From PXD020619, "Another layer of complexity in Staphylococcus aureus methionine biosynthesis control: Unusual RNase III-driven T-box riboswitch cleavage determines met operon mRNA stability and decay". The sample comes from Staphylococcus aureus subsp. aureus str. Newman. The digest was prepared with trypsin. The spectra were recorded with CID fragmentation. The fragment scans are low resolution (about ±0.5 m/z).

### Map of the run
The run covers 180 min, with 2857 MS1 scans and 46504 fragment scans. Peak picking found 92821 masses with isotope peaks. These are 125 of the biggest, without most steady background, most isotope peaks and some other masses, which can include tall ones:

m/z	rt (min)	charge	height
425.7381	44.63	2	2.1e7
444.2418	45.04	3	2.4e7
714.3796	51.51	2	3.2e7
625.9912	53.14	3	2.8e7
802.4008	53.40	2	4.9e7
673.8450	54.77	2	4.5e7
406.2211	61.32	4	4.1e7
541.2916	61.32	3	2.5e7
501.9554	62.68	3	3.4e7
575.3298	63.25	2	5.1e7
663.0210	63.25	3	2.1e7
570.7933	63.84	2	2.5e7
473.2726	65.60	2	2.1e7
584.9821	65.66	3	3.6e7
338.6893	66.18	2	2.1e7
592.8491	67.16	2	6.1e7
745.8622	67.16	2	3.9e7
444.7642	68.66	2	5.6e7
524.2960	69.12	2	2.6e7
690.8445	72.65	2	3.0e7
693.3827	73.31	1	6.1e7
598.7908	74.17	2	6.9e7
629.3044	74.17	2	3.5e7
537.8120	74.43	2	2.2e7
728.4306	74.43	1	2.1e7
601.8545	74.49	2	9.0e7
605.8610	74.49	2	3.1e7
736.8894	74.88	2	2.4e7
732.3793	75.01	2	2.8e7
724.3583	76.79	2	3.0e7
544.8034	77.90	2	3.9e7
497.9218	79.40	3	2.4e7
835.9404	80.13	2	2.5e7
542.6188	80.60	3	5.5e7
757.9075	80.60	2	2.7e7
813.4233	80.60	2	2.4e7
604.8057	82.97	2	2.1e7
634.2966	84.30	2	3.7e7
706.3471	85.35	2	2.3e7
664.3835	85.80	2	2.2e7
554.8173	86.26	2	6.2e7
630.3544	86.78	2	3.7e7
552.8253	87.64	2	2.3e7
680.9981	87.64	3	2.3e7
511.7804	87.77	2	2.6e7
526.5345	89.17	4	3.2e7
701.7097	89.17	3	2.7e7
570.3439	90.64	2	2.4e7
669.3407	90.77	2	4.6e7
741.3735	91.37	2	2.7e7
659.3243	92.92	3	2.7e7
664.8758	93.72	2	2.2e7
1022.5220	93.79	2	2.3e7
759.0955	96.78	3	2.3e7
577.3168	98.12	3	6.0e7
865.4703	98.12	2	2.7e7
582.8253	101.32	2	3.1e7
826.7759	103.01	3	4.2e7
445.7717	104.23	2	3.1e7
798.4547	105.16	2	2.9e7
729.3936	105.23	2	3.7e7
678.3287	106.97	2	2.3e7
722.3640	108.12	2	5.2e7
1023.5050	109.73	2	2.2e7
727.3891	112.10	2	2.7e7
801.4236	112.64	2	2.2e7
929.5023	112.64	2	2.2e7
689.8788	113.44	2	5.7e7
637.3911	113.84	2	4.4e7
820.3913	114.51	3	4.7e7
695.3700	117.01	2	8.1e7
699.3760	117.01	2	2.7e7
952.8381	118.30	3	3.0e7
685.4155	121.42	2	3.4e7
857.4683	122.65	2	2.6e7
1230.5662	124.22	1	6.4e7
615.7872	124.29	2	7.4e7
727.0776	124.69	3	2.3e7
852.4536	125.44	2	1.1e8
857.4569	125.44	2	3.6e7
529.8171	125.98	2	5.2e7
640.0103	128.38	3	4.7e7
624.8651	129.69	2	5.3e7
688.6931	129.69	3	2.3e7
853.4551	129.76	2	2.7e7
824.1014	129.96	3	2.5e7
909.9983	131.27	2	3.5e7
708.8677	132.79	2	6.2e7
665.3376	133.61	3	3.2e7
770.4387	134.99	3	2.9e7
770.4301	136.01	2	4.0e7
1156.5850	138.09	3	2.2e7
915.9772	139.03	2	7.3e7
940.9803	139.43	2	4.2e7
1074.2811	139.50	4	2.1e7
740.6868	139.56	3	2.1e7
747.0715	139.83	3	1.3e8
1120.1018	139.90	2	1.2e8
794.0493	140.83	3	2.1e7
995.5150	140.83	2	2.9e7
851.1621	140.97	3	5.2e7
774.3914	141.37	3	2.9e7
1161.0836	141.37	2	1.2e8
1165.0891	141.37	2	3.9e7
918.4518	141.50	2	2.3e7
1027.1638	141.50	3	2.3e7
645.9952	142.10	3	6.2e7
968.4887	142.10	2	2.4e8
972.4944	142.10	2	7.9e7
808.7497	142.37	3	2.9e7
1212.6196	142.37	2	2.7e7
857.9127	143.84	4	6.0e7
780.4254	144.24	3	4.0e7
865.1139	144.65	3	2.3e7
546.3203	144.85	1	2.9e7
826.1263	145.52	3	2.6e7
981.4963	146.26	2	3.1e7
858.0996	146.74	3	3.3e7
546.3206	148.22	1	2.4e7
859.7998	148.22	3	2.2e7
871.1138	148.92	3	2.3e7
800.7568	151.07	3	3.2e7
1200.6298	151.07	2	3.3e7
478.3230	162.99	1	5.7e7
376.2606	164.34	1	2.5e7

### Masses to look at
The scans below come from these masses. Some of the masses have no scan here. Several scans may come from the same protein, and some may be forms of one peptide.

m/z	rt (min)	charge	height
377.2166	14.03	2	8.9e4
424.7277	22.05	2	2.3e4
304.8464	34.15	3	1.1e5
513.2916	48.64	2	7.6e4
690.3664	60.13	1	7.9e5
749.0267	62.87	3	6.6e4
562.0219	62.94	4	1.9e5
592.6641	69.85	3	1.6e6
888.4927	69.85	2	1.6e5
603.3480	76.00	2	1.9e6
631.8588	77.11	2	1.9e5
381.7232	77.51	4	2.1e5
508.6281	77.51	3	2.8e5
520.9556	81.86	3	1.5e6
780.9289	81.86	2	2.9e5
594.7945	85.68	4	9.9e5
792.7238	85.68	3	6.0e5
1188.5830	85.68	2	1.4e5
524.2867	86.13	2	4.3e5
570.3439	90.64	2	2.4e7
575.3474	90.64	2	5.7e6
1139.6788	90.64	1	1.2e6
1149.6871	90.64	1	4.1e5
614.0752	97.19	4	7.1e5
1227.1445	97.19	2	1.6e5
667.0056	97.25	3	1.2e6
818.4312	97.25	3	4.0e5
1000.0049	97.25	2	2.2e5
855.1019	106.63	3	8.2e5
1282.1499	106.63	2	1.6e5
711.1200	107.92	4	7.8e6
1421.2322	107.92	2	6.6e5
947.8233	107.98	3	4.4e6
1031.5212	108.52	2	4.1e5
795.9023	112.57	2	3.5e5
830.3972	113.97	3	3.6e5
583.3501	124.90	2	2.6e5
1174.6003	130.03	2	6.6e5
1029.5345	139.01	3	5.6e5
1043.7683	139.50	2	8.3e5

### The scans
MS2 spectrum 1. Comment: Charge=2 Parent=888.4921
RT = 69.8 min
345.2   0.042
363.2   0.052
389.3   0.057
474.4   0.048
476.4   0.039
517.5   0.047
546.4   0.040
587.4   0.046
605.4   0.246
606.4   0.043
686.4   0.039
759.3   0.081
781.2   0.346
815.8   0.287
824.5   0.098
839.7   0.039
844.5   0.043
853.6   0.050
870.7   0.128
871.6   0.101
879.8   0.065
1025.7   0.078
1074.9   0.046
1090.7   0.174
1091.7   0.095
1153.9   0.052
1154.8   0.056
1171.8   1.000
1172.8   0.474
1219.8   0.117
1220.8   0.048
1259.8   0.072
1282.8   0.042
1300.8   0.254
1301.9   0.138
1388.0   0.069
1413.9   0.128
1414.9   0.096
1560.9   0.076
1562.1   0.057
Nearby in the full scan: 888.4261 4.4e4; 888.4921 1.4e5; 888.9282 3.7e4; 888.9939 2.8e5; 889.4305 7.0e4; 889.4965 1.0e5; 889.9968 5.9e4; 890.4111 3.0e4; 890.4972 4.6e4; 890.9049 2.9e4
Peaks accounted for: 345.2 b3-H2O, 363.2 b3, 389.3 y3, 476.4 b4, 517.5 y4, 587.4 b5-H2O, 605.4 b5, 606.4 b5 iso1, 781.2 y13++, 815.8 b14++, 870.7 y7-H2O or b8-H2O, 1153.9 y10-H2O, 1154.8 y10-NH3, 1171.8 y10, 1172.8 y10 iso1, 1259.8 b11, 1282.8 y11-H2O, 1300.8 y11, 1301.9 y11 iso1, 1388.0 b12, 1413.9 y12, 1414.9 y12 iso1, 1560.9 y13, 1562.1 y13 iso1
Sequences that fit:
- SKFIEPSVEEIKLEK: confident, 99%
Protein: Phosphoribosylformylglycinamidine synthase subunit PurL (purL, A6QFS7)

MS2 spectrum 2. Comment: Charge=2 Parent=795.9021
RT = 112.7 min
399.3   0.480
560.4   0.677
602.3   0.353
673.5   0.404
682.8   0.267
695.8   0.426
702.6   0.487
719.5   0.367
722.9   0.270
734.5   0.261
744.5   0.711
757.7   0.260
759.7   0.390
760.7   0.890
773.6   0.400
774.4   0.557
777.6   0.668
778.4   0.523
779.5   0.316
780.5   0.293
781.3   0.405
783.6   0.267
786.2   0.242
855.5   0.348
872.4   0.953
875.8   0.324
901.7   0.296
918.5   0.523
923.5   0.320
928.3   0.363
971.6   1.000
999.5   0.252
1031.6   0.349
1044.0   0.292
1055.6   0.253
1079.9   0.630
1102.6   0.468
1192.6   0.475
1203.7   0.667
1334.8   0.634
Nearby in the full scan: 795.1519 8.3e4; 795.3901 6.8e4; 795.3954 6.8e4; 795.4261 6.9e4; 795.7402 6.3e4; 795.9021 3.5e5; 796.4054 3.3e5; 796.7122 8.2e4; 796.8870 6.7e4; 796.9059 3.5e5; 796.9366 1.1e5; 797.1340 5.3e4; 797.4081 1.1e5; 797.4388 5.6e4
Peaks accounted for: 560.4 y5, 602.3 b5-H2O or y11++, 673.5 y6, 719.5 b6, 722.9 y13-H2O++, 744.5 y7, 872.4 y8, 918.5 b8, 971.6 y9, 1031.6 b9, 1102.6 y10, 1203.7 y11, 1334.8 y12
Sequences that fit:
- (cam)-AQMTMVQAINDALK: possible, 40%
Protein: Pyruvate dehydrogenase E1 component subunit beta (pdhB, P0A0A3), if the peptide is right

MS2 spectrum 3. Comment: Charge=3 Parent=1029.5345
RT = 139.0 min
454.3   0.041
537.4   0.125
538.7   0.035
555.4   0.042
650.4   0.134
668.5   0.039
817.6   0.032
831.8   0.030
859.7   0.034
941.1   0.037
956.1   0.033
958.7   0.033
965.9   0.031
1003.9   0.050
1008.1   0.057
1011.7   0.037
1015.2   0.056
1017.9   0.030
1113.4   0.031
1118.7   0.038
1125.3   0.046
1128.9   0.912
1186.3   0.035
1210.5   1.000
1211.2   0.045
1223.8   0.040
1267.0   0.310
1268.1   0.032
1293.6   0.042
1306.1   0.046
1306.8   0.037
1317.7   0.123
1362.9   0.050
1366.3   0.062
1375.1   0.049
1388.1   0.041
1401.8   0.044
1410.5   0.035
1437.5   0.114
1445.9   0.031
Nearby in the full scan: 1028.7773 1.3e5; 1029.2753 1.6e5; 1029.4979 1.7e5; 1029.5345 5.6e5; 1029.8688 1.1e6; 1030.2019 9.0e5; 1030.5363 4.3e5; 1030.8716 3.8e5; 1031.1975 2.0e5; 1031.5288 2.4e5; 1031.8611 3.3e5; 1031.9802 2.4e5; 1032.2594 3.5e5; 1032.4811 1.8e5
Peaks accounted for: 454.3 b5, 537.4 b6-H2O, 555.4 b6, 650.4 b7-H2O, 668.5 b7, 956.1 y16++, 1128.9 y19++, 1210.5 y20++, 1267.0 y21++, 1375.1 y23++, 1410.5 y24++, 1445.9 y25++
Sequences that fit:
- (+26)-VAAADTIYPFTQAENVWLPNKNDIIEK: unlikely, 35%
Protein: Pyruvate dehydrogenase E1 component subunit beta (pdhB, P0A0A3), if the peptide is right

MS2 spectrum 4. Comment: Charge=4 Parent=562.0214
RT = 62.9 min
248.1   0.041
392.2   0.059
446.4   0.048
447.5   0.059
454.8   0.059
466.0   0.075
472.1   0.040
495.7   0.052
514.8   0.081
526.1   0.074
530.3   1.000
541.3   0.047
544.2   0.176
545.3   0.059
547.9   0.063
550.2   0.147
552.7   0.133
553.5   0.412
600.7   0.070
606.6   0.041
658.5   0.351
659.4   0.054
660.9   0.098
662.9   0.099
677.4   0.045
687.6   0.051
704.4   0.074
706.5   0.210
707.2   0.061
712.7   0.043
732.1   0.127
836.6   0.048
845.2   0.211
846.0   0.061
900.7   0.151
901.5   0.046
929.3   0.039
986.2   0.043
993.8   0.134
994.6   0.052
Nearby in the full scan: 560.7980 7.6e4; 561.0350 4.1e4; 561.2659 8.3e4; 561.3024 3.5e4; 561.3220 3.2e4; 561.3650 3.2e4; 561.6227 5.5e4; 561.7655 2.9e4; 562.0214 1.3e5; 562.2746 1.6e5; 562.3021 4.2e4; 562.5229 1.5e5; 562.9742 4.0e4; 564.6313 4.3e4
Peaks accounted for: 248.1 b3-H2O, 392.2 b7++, 446.4 y3, 658.5 y10++, 660.9 y15+++, 662.9 b16+++, 704.4 y5, 706.5 y16+++, 732.1 y11++, 845.2 y13++, 993.8 b16++
Sequences that fit:
- GAHYKPEFPERNDEEWLK: confident, 99%
Protein: succinate dehydrogenase (sdhA, A0A0H3K851)

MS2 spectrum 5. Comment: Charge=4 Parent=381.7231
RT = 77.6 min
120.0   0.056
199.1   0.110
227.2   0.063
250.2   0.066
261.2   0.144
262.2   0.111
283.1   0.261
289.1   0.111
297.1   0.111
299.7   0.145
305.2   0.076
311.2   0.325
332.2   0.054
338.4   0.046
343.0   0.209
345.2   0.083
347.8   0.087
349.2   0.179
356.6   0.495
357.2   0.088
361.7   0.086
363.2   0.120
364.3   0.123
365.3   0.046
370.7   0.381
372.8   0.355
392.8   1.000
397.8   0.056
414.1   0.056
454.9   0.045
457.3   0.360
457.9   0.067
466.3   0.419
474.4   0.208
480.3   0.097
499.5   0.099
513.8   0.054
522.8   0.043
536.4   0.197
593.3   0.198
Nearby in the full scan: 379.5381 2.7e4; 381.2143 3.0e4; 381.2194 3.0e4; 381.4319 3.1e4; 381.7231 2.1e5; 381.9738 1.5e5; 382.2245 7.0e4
Peaks accounted for: 120.0 imm F, 349.2 y9+++ or y6++, 370.7 b7++, 392.8 y7++, 454.9 b9-H2O++, 466.3 y8++ or y12+++, 480.3 b5, 499.5 y4, 522.8 y9++, 593.3 b6
Sequences that fit:
- GAHVDLFSVVPVKR: confident, 99%
Protein: succinate dehydrogenase (sdhA, A0A0H3K851)

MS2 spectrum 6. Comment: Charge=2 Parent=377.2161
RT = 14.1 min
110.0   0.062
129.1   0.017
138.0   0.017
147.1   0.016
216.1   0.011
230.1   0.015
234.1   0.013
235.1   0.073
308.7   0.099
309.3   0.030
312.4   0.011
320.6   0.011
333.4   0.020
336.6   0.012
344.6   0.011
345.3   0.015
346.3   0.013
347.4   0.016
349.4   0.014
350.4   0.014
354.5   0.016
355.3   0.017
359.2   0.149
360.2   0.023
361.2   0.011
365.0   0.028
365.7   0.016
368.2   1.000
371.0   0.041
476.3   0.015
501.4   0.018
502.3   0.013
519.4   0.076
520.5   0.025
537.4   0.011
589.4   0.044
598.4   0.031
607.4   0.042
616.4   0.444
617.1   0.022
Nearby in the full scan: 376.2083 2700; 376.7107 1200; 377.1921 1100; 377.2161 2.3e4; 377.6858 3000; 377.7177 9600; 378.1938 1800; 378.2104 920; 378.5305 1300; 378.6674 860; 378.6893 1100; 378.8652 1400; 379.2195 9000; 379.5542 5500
Peaks accounted for: 235.1 b2, 308.7 y6++, 368.2 parent-H2O++, 519.4 y5, 589.4 b6-H2O, 598.4 y6-H2O, 607.4 b6, 616.4 y6
Sequences that fit:
- HPTIASK: confident, 99%
Protein: Phosphoribosylformylglycinamidine synthase subunit PurL (purL, A6QFS7)

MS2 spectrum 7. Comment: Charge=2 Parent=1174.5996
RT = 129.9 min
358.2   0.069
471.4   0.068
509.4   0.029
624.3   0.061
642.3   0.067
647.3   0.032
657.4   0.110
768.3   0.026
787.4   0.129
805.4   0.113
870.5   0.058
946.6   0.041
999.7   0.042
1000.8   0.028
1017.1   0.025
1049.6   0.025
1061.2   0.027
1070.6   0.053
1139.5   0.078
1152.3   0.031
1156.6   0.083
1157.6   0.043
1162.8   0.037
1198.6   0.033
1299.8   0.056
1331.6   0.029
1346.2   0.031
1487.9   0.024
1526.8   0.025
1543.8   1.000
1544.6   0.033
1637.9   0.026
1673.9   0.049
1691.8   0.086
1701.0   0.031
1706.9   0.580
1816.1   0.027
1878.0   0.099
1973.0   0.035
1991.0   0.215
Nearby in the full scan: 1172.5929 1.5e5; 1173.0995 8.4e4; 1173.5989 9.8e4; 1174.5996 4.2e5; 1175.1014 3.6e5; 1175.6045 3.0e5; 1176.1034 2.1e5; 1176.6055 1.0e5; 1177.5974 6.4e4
Peaks accounted for: 358.2 y3, 471.4 y4, 624.3 b7-H2O, 642.3 b7, 657.4 y5, 787.4 b8-H2O, 805.4 b8, 870.5 y7, 999.7 y8, 1000.8 y8 iso1, 1049.6 b10, 1070.6 y9, 1198.6 y10, 1299.8 y11, 1331.6 b13-H2O, 1526.8 y13-NH3, 1543.8 y13, 1673.9 b16-H2O, 1691.8 b16, 1706.9 y14, 1878.0 b17, 1973.0 b18-H2O, 1991.0 b18
Sequences that fit:
- VAAADTIYPFTQAENVWLPNK: confident, 99%
Protein: Pyruvate dehydrogenase E1 component subunit beta (pdhB, P0A0A3)

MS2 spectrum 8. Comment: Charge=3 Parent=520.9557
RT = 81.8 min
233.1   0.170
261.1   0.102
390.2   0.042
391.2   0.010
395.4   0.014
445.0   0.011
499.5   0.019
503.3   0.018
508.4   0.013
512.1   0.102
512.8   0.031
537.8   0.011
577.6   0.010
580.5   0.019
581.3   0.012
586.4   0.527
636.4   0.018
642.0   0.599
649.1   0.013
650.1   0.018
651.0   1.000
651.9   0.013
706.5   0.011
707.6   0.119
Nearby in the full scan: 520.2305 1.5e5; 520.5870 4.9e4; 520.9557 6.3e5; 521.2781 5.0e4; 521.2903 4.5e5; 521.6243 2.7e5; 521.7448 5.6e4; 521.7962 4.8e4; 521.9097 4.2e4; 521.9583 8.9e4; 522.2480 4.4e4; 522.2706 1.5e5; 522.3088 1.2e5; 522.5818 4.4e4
Peaks accounted for: 233.1 a2, 261.1 b2, 390.2 b3, 391.2 b3 iso1, 586.4 y10++, 642.0 y11-H2O++, 651.0 y11++, 707.6 y12++
Sequences that fit:
- FIEPSVEEIKLEK: confident, 99%
Protein: Phosphoribosylformylglycinamidine synthase subunit PurL (purL, A6QFS7)

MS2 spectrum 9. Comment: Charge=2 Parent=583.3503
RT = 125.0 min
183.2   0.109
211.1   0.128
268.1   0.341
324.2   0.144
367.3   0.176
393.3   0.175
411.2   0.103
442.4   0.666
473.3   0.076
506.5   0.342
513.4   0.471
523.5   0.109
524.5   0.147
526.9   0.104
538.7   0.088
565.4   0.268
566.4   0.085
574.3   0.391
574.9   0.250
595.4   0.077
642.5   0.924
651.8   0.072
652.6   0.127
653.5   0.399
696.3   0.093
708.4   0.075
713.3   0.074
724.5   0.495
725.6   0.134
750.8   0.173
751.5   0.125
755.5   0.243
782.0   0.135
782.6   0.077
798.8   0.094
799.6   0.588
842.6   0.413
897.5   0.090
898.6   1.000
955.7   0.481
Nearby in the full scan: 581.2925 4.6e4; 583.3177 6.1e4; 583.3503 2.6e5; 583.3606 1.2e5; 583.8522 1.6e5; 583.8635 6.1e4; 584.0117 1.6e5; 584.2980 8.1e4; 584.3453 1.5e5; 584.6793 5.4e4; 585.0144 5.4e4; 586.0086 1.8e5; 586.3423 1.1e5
Peaks accounted for: 183.2 a2, 211.1 b2, 324.2 b3, 393.3 b4-H2O, 442.4 y4, 506.5 b5-H2O, 513.4 y5, 524.5 b5, 574.3 parent-H2O++, 642.5 y6, 653.5 b6, 724.5 b7, 725.6 b7 iso1, 755.5 y7, 842.6 y8, 955.7 y9
Sequences that fit:
- (+26)-AILSLEAPIGR: probable, 85%
Protein: Pyruvate dehydrogenase E1 component subunit beta (pdhB, P0A0A3)

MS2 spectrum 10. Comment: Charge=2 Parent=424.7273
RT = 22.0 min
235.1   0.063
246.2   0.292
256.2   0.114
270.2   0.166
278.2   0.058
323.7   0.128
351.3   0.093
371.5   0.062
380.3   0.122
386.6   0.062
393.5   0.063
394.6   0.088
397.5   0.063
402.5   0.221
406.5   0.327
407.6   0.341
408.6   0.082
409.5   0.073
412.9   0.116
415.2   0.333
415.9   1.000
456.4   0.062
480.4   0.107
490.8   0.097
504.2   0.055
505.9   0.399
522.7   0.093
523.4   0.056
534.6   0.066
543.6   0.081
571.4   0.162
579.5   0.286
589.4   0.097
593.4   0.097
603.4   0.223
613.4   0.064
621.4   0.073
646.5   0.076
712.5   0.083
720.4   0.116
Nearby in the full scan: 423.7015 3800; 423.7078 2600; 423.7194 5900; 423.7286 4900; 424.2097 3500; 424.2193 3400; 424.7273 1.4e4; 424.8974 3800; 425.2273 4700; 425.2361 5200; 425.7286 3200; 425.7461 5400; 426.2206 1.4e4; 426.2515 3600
Peaks accounted for: no assignments
Sequences that fit: no confident match

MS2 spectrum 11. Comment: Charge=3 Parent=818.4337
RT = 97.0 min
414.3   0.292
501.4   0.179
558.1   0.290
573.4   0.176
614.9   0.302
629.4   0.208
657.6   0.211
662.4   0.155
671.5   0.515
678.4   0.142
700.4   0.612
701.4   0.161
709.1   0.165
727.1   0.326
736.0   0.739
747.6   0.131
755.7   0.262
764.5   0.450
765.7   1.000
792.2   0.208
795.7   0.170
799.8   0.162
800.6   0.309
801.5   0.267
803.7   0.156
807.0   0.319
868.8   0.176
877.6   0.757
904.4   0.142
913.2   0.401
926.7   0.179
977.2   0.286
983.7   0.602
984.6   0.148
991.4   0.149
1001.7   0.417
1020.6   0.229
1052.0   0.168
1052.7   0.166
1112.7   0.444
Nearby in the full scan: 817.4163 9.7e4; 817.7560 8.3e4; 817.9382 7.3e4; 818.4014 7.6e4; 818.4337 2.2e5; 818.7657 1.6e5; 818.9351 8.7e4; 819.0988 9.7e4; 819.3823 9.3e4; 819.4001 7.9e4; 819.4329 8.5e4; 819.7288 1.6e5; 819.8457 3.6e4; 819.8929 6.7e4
Peaks accounted for: 414.3 y4, 501.4 y5, 558.1 b11++, 614.9 b12++, 629.4 y6, 671.5 b13++, 678.4 b7, 700.4 y7, 701.4 y7 iso1, 727.1 b14-H2O++, 736.0 b14++, 747.6 y21+++, 764.5 b15++, 877.6 b17++, 913.2 b18++, 926.7 y9, 977.2 b19++, 983.7 y10, 984.6 y10 iso1, 1001.7 y19++, 1020.6 b20++, 1052.0 y20++, 1112.7 y11
Sequences that fit:
- GGVHTPELHADNLEGILAQSPGLK: confident, 99%
Protein: Pyruvate dehydrogenase E1 component subunit beta (pdhB, P0A0A3)

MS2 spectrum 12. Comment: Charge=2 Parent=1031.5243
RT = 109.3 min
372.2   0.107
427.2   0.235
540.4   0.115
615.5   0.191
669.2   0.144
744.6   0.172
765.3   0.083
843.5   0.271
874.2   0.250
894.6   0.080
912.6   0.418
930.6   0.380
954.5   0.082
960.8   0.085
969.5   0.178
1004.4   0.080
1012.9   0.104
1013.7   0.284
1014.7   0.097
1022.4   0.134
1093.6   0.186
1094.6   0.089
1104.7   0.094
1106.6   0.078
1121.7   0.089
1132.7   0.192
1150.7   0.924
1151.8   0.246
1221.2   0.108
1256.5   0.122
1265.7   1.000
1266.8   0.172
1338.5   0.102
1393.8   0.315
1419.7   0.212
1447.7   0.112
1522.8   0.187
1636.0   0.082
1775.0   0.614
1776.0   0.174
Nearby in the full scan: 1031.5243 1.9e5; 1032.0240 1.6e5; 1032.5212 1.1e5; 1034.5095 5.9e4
Peaks accounted for: 427.2 b4, 540.4 b5, 615.5 y5, 669.2 b6, 744.6 y6, 843.5 y7, 874.2 y15-H2O++, 894.6 b8-H2O, 912.6 b8, 930.6 y8, 969.5 b9, 1022.4 parent-H2O++, 1093.6 y9, 1094.6 y9 iso1, 1104.7 a10, 1132.7 b10 or y10-H2O, 1150.7 y10, 1151.8 y10 iso1, 1265.7 y11, 1266.8 y11 iso1, 1393.8 y12, 1419.7 a13, 1447.7 b13, 1522.8 y13, 1636.0 y14, 1775.0 b16, 1776.0 b16 iso1
Sequences that fit:
- (+26)-AAEELEKDGYSVEVIDLR: likely, 75%
Protein: Pyruvate dehydrogenase E1 component subunit beta (pdhB, P0A0A3), if the peptide is right

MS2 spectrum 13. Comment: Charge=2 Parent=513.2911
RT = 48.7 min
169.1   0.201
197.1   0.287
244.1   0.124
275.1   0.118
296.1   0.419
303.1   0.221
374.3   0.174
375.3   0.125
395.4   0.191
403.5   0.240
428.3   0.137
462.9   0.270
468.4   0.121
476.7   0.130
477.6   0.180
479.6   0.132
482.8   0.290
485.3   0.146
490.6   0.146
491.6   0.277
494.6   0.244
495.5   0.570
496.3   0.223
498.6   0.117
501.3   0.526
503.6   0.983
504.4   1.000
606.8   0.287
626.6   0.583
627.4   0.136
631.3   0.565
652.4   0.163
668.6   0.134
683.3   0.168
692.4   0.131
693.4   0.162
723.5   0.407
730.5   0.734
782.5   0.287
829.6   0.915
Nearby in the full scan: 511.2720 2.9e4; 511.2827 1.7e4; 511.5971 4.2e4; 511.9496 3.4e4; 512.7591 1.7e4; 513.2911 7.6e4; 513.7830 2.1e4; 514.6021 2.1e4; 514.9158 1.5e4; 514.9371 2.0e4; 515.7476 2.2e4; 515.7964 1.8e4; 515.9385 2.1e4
Peaks accounted for: 169.1 a2, 197.1 b2, 296.1 b3, 303.1 y2, 374.3 y3, 395.4 b4, 485.3 y4-H2O, 504.4 parent-H2O++, 631.3 y5, 652.4 b6, 723.5 b7, 730.5 y6, 829.6 y7
Sequences that fit:
- (+26)-AVVVQEAQR: probable, 85%
Protein: Pyruvate dehydrogenase E1 component subunit beta (pdhB, P0A0A3)

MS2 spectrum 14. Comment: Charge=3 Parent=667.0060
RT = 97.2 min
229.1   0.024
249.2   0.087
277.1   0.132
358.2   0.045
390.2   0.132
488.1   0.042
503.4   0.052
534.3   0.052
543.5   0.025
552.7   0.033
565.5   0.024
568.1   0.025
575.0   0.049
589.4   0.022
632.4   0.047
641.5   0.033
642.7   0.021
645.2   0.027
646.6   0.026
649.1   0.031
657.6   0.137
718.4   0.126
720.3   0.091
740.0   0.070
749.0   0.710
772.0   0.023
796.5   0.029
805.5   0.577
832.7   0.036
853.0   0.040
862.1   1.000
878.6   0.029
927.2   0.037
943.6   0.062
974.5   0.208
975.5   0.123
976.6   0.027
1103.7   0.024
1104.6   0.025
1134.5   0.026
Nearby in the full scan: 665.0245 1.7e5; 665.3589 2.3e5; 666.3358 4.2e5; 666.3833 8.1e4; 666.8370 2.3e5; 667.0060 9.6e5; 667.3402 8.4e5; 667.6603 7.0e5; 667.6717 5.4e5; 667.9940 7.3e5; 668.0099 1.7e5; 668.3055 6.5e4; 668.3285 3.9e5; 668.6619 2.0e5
Peaks accounted for: 249.2 a2, 277.1 b2, 390.2 b3, 503.4 b4, 568.1 b10++, 632.4 b11-H2O++, 641.5 b11++, 657.6 b6-H2O, 718.4 y7, 720.3 y13++, 740.0 y14-H2O++, 749.0 y14++, 805.5 y15++, 862.1 y16++, 927.2 b17++, 943.6 y17++, 1134.5 b10
Sequences that fit:
- LYLIGDTKDDFGGSQLEK: confident, 99%
Protein: Phosphoribosylformylglycinamidine synthase subunit PurL (purL, A6QFS7)

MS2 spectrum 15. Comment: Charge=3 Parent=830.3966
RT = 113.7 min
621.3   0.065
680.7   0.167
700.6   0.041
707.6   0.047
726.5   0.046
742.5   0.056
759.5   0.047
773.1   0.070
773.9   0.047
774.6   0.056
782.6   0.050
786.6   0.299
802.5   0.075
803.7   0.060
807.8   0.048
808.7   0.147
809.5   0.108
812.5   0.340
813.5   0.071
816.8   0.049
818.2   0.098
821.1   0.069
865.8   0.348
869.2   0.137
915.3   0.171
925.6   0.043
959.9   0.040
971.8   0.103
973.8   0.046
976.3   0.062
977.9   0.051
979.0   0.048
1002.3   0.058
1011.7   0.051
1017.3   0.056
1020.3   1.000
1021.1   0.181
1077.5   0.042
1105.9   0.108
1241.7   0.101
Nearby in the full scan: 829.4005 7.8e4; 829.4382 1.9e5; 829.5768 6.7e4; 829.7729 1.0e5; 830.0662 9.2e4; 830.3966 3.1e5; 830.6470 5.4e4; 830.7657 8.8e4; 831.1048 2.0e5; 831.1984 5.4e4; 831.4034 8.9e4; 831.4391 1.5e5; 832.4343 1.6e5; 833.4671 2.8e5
Peaks accounted for: 680.7 y18+++, 759.5 b7, 802.5 b15++, 808.7 y14++, 865.8 y15++, 915.3 y16++, 971.8 y17++, 1020.3 y18++, 1077.5 y19++, 1105.9 y20++
Sequences that fit:
- YDGNPLVNAMC(cam)VGVIN(deam)HDMIQK: unlikely, 35%
- YDGNPLVN(deam)AMC(cam)VGVINHDMIQK: unlikely, 25%
- YDGNPLVNAMC(cam)VGVINHDMIQ(deam)K: unlikely, 15%
- YDGNPLVNAMC(cam)VGVINHDMIQK picked at isotope +1: unlikely, 10%
Protein: Phosphoribosylformylglycinamidine synthase subunit PurL (purL, A6QFS7), if the peptide is right

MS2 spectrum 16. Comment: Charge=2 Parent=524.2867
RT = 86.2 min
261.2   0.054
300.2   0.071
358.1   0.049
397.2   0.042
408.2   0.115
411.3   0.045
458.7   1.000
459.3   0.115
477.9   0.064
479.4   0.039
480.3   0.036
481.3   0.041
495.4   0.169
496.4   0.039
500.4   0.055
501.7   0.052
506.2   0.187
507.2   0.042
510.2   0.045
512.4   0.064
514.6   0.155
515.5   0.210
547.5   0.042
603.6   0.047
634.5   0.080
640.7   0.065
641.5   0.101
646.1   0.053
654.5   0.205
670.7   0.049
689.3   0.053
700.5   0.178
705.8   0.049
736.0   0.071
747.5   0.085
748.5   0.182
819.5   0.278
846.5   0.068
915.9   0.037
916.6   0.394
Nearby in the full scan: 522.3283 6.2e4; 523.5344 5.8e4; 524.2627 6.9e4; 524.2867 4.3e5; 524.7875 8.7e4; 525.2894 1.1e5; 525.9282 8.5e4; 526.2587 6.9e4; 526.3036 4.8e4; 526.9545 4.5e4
Peaks accounted for: 261.2 y3, 300.2 b3, 397.2 b4-NH3, 408.2 y4, 458.7 y9++, 510.2 b5-NH3, 515.5 parent-H2O++, 634.5 y6, 748.5 y7, 819.5 y8, 916.6 y9
Sequences that fit:
- MPANILFGGK: confident, 99%
Protein: Serine aminopeptidase S33 domain-containing protein (NWMN_0422, A0A0H3K6C1)

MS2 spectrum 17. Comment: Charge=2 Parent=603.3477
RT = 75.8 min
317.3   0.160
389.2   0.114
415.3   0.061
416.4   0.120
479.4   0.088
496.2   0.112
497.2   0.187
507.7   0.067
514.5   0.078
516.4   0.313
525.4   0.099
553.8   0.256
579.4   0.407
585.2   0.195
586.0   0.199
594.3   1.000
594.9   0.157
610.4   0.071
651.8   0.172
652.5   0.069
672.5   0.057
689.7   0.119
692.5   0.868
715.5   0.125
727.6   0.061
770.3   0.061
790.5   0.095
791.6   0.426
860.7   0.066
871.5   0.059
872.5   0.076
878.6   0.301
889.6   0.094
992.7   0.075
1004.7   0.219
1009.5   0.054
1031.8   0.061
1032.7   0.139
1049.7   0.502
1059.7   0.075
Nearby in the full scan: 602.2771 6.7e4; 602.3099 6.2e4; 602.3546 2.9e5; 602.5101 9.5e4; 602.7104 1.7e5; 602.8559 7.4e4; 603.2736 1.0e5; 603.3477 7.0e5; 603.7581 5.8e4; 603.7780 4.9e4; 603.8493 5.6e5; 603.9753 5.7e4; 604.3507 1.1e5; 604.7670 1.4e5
Peaks accounted for: 317.3 y3, 415.3 b5, 416.4 y4, 497.2 b6-NH3 or y9++, 514.5 b6, 516.4 y10-H2O++, 525.4 y10++, 579.4 y5, 594.3 parent-H2O++, 610.4 b7-NH3, 692.5 y6, 790.5 b8, 791.6 y7, 860.7 y8-H2O, 871.5 b9-H2O, 872.5 b9-NH3, 878.6 y8, 889.6 b9, 992.7 y9, 1032.7 y10-NH3, 1049.7 y10, 1059.7 b11
Sequences that fit:
- GVGNSVIYVGLK: confident, 99%
Protein: Phosphoribosylformylglycinamidine synthase subunit PurL (purL, A6QFS7)

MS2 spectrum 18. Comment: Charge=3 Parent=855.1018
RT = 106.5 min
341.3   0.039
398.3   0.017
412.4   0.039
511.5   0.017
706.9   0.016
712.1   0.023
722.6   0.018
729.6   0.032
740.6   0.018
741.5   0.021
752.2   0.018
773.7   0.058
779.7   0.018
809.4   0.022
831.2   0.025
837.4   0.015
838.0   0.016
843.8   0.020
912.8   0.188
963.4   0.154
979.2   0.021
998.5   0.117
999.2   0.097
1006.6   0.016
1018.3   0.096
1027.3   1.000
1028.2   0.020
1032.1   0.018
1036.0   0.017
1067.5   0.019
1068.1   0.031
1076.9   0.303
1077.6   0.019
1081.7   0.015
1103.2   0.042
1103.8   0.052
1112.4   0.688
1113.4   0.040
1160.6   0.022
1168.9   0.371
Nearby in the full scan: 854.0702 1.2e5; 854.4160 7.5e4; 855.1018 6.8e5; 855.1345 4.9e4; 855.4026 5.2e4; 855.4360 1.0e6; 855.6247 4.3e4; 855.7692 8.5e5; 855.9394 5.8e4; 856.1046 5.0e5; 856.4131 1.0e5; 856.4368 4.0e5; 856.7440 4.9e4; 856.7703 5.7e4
Peaks accounted for: 341.3 b3, 412.4 b4, 912.8 y16++, 963.4 y17++, 998.5 y18++, 1027.3 y19++, 1076.9 y20++, 1103.2 y21-H2O++, 1112.4 y21++, 1168.9 y22++
Sequences that fit:
- NLIAVGATPLAMTDC(cam)LNYGSPEKK: probable, 90%
Protein: Phosphoribosylformylglycinamidine synthase subunit PurL (purL, A6QFS7)

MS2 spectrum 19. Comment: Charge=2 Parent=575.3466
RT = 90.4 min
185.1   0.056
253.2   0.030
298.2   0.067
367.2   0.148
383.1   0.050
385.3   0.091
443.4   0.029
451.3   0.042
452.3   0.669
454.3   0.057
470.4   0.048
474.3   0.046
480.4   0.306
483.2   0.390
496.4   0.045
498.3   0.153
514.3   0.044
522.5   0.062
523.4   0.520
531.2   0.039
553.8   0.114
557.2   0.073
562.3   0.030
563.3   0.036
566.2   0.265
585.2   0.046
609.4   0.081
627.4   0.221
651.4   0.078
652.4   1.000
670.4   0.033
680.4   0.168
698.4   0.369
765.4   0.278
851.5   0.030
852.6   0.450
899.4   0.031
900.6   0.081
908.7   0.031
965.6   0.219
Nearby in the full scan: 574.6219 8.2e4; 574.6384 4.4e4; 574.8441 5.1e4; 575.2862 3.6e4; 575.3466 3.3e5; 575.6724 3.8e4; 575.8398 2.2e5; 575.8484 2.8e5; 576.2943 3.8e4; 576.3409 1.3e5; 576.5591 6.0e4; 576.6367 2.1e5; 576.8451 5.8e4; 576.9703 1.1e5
Peaks accounted for: 298.2 b3, 367.2 b4-H2O, 385.3 b4, 452.3 y4, 470.4 a5, 480.4 b5-H2O, 483.2 y9++, 498.3 b5, 523.4 y5, 566.2 parent-H2O++, 609.4 b6-H2O, 627.4 b6, 652.4 y6, 670.4 a7, 680.4 b7-H2O, 698.4 b7, 765.4 y7, 852.6 y8, 965.6 y9 or b10
Sequences that fit:
- AILSLEAPIGR(+10): confident, 99%
Protein: Pyruvate dehydrogenase E1 component subunit beta (pdhB, P0A0A3)

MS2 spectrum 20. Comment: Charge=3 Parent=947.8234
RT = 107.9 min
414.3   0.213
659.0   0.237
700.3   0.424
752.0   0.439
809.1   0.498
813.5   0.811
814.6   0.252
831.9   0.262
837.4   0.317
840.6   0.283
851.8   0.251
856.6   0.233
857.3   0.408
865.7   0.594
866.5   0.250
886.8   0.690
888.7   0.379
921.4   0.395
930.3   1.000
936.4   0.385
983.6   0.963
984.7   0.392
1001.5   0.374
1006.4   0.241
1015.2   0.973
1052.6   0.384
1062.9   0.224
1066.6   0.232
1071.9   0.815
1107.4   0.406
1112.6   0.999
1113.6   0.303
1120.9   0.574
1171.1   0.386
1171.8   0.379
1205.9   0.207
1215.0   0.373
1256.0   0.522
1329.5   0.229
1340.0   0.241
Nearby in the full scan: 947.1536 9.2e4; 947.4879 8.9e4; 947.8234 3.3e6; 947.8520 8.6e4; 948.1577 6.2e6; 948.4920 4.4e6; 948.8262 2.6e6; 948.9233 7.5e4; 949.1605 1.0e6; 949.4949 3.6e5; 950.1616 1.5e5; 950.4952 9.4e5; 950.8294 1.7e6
Compared with scan 11, this peptide measures about 388.17 Da heavier. Recurring here: that scan's y4, y7, y10, y11 and y19++. Shifted by that mass, divided by the ion's charge: scan 11's b7 to 1066.6 (b11 here), b11++ to 752.0 (b15++ here), b12++ to 809.1 (b16++ here), b13++ to 865.7 (b17++ here), b14++ to 930.3 (b18++ here).
Peaks accounted for: 414.3 y4, 659.0 b13++, 700.3 y7, 752.0 b15++, 809.1 b16++, 813.5 y8, 814.6 y8 iso1, 831.9 y16++, 840.6 b9, 856.6 b17-H2O++, 865.7 b17++, 886.8 y26+++, 888.7 y17++, 930.3 b18++, 983.6 y10, 984.7 y10 iso1, 1001.5 y19++, 1006.4 b20-NH3++ or b20-H2O++, 1015.2 b20++, 1062.9 b21-H2O++ or b21-NH3++, 1066.6 b11, 1071.9 b21++, 1107.4 b22++, 1112.6 y11, 1113.6 y11 iso1, 1120.9 y21++, 1171.1 b23++, 1215.0 b24++, 1256.0 y25++, 1329.5 y26++, 1340.0 y13 or b27-NH3++
Sequences that fit:
- SPFGGGVHTPELHADNLEGILAQSPGLK: confident, 99%
Protein: Pyruvate dehydrogenase E1 component subunit beta (pdhB, P0A0A3)

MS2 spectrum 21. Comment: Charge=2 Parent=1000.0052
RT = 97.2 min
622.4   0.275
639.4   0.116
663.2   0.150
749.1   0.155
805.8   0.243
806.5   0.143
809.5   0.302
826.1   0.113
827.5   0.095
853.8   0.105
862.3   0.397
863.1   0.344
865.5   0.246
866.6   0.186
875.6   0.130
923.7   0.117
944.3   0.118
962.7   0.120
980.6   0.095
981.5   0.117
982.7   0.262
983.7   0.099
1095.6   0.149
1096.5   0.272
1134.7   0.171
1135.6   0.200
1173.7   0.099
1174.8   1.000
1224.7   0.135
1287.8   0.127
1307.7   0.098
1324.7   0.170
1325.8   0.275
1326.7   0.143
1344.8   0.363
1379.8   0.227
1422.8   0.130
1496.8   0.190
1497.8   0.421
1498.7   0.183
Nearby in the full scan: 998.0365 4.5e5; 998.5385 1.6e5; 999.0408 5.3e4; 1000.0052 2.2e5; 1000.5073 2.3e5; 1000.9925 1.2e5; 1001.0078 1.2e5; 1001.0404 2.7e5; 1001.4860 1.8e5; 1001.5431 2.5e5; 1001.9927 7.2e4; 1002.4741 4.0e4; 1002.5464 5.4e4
Peaks accounted for: 663.2 y12++, 749.1 y14++, 862.3 y16++ or b16++, 865.5 y8, 980.6 y9, 1095.6 y10, 1134.7 b10, 1307.7 y12-NH3, 1324.7 y12, 1496.8 y14
Sequences that fit:
- LYLIGDTKDDFGGSQLEK: probable, 90%
Protein: Phosphoribosylformylglycinamidine synthase subunit PurL (purL, A6QFS7)

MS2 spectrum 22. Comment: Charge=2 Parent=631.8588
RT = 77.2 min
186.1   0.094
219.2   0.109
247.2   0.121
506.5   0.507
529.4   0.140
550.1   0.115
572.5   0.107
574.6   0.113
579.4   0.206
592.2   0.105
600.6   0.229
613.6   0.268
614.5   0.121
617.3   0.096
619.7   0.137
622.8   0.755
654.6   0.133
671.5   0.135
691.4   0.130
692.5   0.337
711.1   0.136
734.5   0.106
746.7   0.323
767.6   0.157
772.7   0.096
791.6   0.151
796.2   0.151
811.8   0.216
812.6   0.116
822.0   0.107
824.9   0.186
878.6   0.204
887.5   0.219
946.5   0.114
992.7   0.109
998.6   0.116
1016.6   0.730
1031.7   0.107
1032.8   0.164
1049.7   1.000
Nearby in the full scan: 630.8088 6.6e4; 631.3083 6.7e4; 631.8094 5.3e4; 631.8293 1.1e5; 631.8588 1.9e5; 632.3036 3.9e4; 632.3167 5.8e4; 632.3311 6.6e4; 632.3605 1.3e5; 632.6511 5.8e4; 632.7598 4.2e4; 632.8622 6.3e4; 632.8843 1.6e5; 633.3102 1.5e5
Relative to scan 17, the neutral mass is about 57.02 Da heavier. Recurring here: that scan's y5, y6, y7, y8, y9 and y10. Shifted by that mass: scan 17's b9 to 946.5.
Peaks accounted for: 186.1 a2, 579.4 y5, 622.8 parent-H2O++, 692.5 y6, 791.6 y7, 878.6 y8, 946.5 b9, 992.7 y9, 1049.7 y10
Sequences that fit:
- (cam)-GVGNSVIYVGLK: likely, 70%
Protein: Phosphoribosylformylglycinamidine synthase subunit PurL (purL, A6QFS7), if the peptide is right

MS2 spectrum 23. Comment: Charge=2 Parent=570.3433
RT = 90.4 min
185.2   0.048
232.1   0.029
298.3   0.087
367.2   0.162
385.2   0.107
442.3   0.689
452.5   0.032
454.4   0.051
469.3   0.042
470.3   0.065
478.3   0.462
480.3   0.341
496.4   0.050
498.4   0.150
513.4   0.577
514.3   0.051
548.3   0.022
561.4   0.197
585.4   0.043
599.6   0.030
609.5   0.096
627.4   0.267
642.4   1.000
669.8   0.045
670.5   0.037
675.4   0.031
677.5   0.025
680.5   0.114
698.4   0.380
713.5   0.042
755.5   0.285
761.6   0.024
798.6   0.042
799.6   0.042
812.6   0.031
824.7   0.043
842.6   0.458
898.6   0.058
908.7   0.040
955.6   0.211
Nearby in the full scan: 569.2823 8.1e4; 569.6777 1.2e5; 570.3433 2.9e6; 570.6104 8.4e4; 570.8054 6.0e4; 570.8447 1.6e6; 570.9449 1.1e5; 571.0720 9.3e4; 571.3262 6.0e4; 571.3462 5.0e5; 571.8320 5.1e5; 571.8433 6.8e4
Compared with scan 19, this peptide measures about 10.01 Da lighter. Recurring here: that scan's b3, b4, b5, b6 and b7. Moved by the same mass: scan 19's y4 to 442.3, y5 to 513.4, y6 to 642.4, y7 to 755.5, y8 to 842.6.
Peaks accounted for: 185.2 b2, 232.1 y2, 298.3 b3, 367.2 b4-H2O, 385.2 b4, 442.3 y4, 469.3 y9-H2O++, 470.3 a5, 478.3 y9++, 480.3 b5-H2O, 496.4 y5-NH3, 498.4 b5, 513.4 y5, 514.3 y5 iso1, 561.4 parent-H2O++, 609.5 b6-H2O, 627.4 b6, 642.4 y6, 670.5 a7, 680.5 b7-H2O, 698.4 b7, 755.5 y7, 842.6 y8, 908.7 b9, 955.6 y9
Sequences that fit:
- AILSLEAPIGR: confident, 99%
Protein: Pyruvate dehydrogenase E1 component subunit beta (pdhB, P0A0A3)

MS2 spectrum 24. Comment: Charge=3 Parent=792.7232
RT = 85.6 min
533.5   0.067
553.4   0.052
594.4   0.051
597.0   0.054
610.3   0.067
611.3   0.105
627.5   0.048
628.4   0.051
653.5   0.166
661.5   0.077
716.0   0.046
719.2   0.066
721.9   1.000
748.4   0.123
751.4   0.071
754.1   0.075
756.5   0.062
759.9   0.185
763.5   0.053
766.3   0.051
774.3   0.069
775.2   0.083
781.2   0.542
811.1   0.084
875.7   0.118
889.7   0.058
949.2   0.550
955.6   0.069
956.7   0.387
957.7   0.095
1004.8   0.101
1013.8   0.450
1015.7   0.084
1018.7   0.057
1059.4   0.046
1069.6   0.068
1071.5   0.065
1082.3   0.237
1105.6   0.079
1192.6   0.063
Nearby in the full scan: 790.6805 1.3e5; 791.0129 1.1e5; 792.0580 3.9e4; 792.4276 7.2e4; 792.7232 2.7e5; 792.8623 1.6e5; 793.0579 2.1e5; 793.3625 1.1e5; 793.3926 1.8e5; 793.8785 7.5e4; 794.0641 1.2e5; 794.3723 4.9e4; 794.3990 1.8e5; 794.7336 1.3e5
Peaks accounted for: 533.5 y5, 553.4 y10++, 597.0 y11++, 610.3 b5-NH3, 653.5 y12++, 661.5 y6, 721.9 y19+++, 756.5 b6, 759.9 y20+++, 811.1 y15++, 875.7 y16++, 889.7 y8, 949.2 y17++, 956.7 b8, 957.7 b8 iso1, 1004.8 y18-H2O++, 1013.8 y18++, 1015.7 b18++, 1018.7 y9, 1071.5 b9, 1082.3 y19++, 1105.6 y10, 1192.6 y11
Sequences that fit:
- VNHEFESLDLSSEVEKGESIK: confident, 99%
Protein: Phosphoribosylformylglycinamidine synthase subunit PurL (purL, A6QFS7)

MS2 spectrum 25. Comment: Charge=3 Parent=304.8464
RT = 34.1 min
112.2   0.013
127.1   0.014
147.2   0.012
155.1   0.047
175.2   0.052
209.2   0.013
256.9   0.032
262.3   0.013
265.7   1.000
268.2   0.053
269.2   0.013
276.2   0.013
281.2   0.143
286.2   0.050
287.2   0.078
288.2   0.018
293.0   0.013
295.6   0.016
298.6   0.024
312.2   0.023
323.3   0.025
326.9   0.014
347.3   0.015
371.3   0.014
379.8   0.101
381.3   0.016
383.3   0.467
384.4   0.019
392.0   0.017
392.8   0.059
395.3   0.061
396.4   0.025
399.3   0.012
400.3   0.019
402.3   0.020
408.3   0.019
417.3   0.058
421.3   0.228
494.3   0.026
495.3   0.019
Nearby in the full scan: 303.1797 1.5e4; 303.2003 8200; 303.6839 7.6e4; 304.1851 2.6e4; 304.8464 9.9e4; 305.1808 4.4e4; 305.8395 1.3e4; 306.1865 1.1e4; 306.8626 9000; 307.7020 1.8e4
Peaks accounted for: 155.1 y1, 265.7 b5++, 268.2 y2, 323.3 b6++, 379.8 b7++, 383.3 y3, 384.4 y3 iso1, 392.8 y6++
Sequences that fit:
- GAHQK(+8)DLK(+8): probable, 90%
Protein: Alpha,alpha-phosphotrehalase (TMSFP482_04170, A0A5S9ETC3)

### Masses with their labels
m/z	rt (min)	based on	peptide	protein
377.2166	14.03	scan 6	HPTIASK	purL
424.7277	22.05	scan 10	unlabelled	-
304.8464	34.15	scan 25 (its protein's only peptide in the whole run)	GAHQK(+8)DLK(+8)	Alpha,alpha-phosphotrehalase (A0A5S9ETC3) (rests on one peptide)
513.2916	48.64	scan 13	(+26)-AVVVQEAQR	pdhB
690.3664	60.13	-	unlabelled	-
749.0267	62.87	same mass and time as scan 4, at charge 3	GAHYKPEFPERNDEEWLK	sdhA
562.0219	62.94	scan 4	GAHYKPEFPERNDEEWLK	sdhA
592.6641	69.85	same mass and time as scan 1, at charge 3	SKFIEPSVEEIKLEK	purL
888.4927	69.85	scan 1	SKFIEPSVEEIKLEK	purL
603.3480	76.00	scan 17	GVGNSVIYVGLK	purL
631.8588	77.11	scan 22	(cam)-GVGNSVIYVGLK (uncertain)	purL, if the peptide is right
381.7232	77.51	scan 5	GAHVDLFSVVPVKR	sdhA
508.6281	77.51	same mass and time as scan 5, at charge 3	GAHVDLFSVVPVKR	sdhA
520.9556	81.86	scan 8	FIEPSVEEIKLEK	purL
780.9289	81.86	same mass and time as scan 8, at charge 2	FIEPSVEEIKLEK	purL
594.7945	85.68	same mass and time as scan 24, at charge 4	VNHEFESLDLSSEVEKGESIK	purL
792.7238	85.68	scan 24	VNHEFESLDLSSEVEKGESIK	purL
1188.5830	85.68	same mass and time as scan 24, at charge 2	VNHEFESLDLSSEVEKGESIK	purL
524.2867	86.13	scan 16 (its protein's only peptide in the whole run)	MPANILFGGK	Serine aminopeptidase S33 domain-containing protein (A0A0H3K6C1) (rests on one peptide)
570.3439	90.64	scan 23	AILSLEAPIGR	pdhB
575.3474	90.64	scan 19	AILSLEAPIGR(+10)	pdhB
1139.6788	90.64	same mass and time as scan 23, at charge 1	AILSLEAPIGR	pdhB
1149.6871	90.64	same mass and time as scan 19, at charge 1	AILSLEAPIGR(+10)	pdhB
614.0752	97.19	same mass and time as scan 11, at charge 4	GGVHTPELHADNLEGILAQSPGLK	pdhB
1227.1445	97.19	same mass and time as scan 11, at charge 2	GGVHTPELHADNLEGILAQSPGLK	pdhB
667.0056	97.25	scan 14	LYLIGDTKDDFGGSQLEK	purL
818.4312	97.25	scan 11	GGVHTPELHADNLEGILAQSPGLK	pdhB
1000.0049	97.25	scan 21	LYLIGDTKDDFGGSQLEK	purL
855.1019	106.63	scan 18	NLIAVGATPLAMTDC(cam)LNYGSPEKK	purL
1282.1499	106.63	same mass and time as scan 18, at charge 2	NLIAVGATPLAMTDC(cam)LNYGSPEKK	purL
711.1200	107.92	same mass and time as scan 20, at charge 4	SPFGGGVHTPELHADNLEGILAQSPGLK	pdhB
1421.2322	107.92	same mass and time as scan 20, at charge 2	SPFGGGVHTPELHADNLEGILAQSPGLK	pdhB
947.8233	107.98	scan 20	SPFGGGVHTPELHADNLEGILAQSPGLK	pdhB
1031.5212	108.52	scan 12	(+26)-AAEELEKDGYSVEVIDLR (uncertain)	pdhB, if the peptide is right
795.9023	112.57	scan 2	(cam)-AQMTMVQAINDALK (only a guess)	pdhB, if the peptide is right
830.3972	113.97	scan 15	YDGNPLVNAMC(cam)VGVIN(deam)HDMIQK (only a guess)	purL, if the peptide is right
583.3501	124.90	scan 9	(+26)-AILSLEAPIGR	pdhB
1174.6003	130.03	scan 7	VAAADTIYPFTQAENVWLPNK	pdhB
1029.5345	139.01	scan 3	(+26)-VAAADTIYPFTQAENVWLPNKNDIIEK (only a guess)	pdhB, if the peptide is right
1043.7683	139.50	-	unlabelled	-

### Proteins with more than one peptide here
- Scans 1, 6, 8, 14, 17, 18, 21 and 24: 7 peptides of Phosphoribosylformylglycinamidine synthase subunit PurL (purL, A6QFS7). These scans cover residues 2-16, 206-217, 412-418, 482-505, 574-591 and 597-617 of its 729 residues. Scans 15 and 22 may belong here too.
- Scans 4 and 5: 2 peptides of succinate dehydrogenase (sdhA, A0A0H3K851). These scans cover residues 26-39 and 530-547 of its 588 residues.
- Scans 7, 9, 11, 13, 19, 20 and 23: 5 peptides of Pyruvate dehydrogenase E1 component subunit beta (pdhB, P0A0A3). These scans cover residues 117-144, 257-265 and 281-312 of its 325 residues. Scans 2, 3 and 12 may belong here too.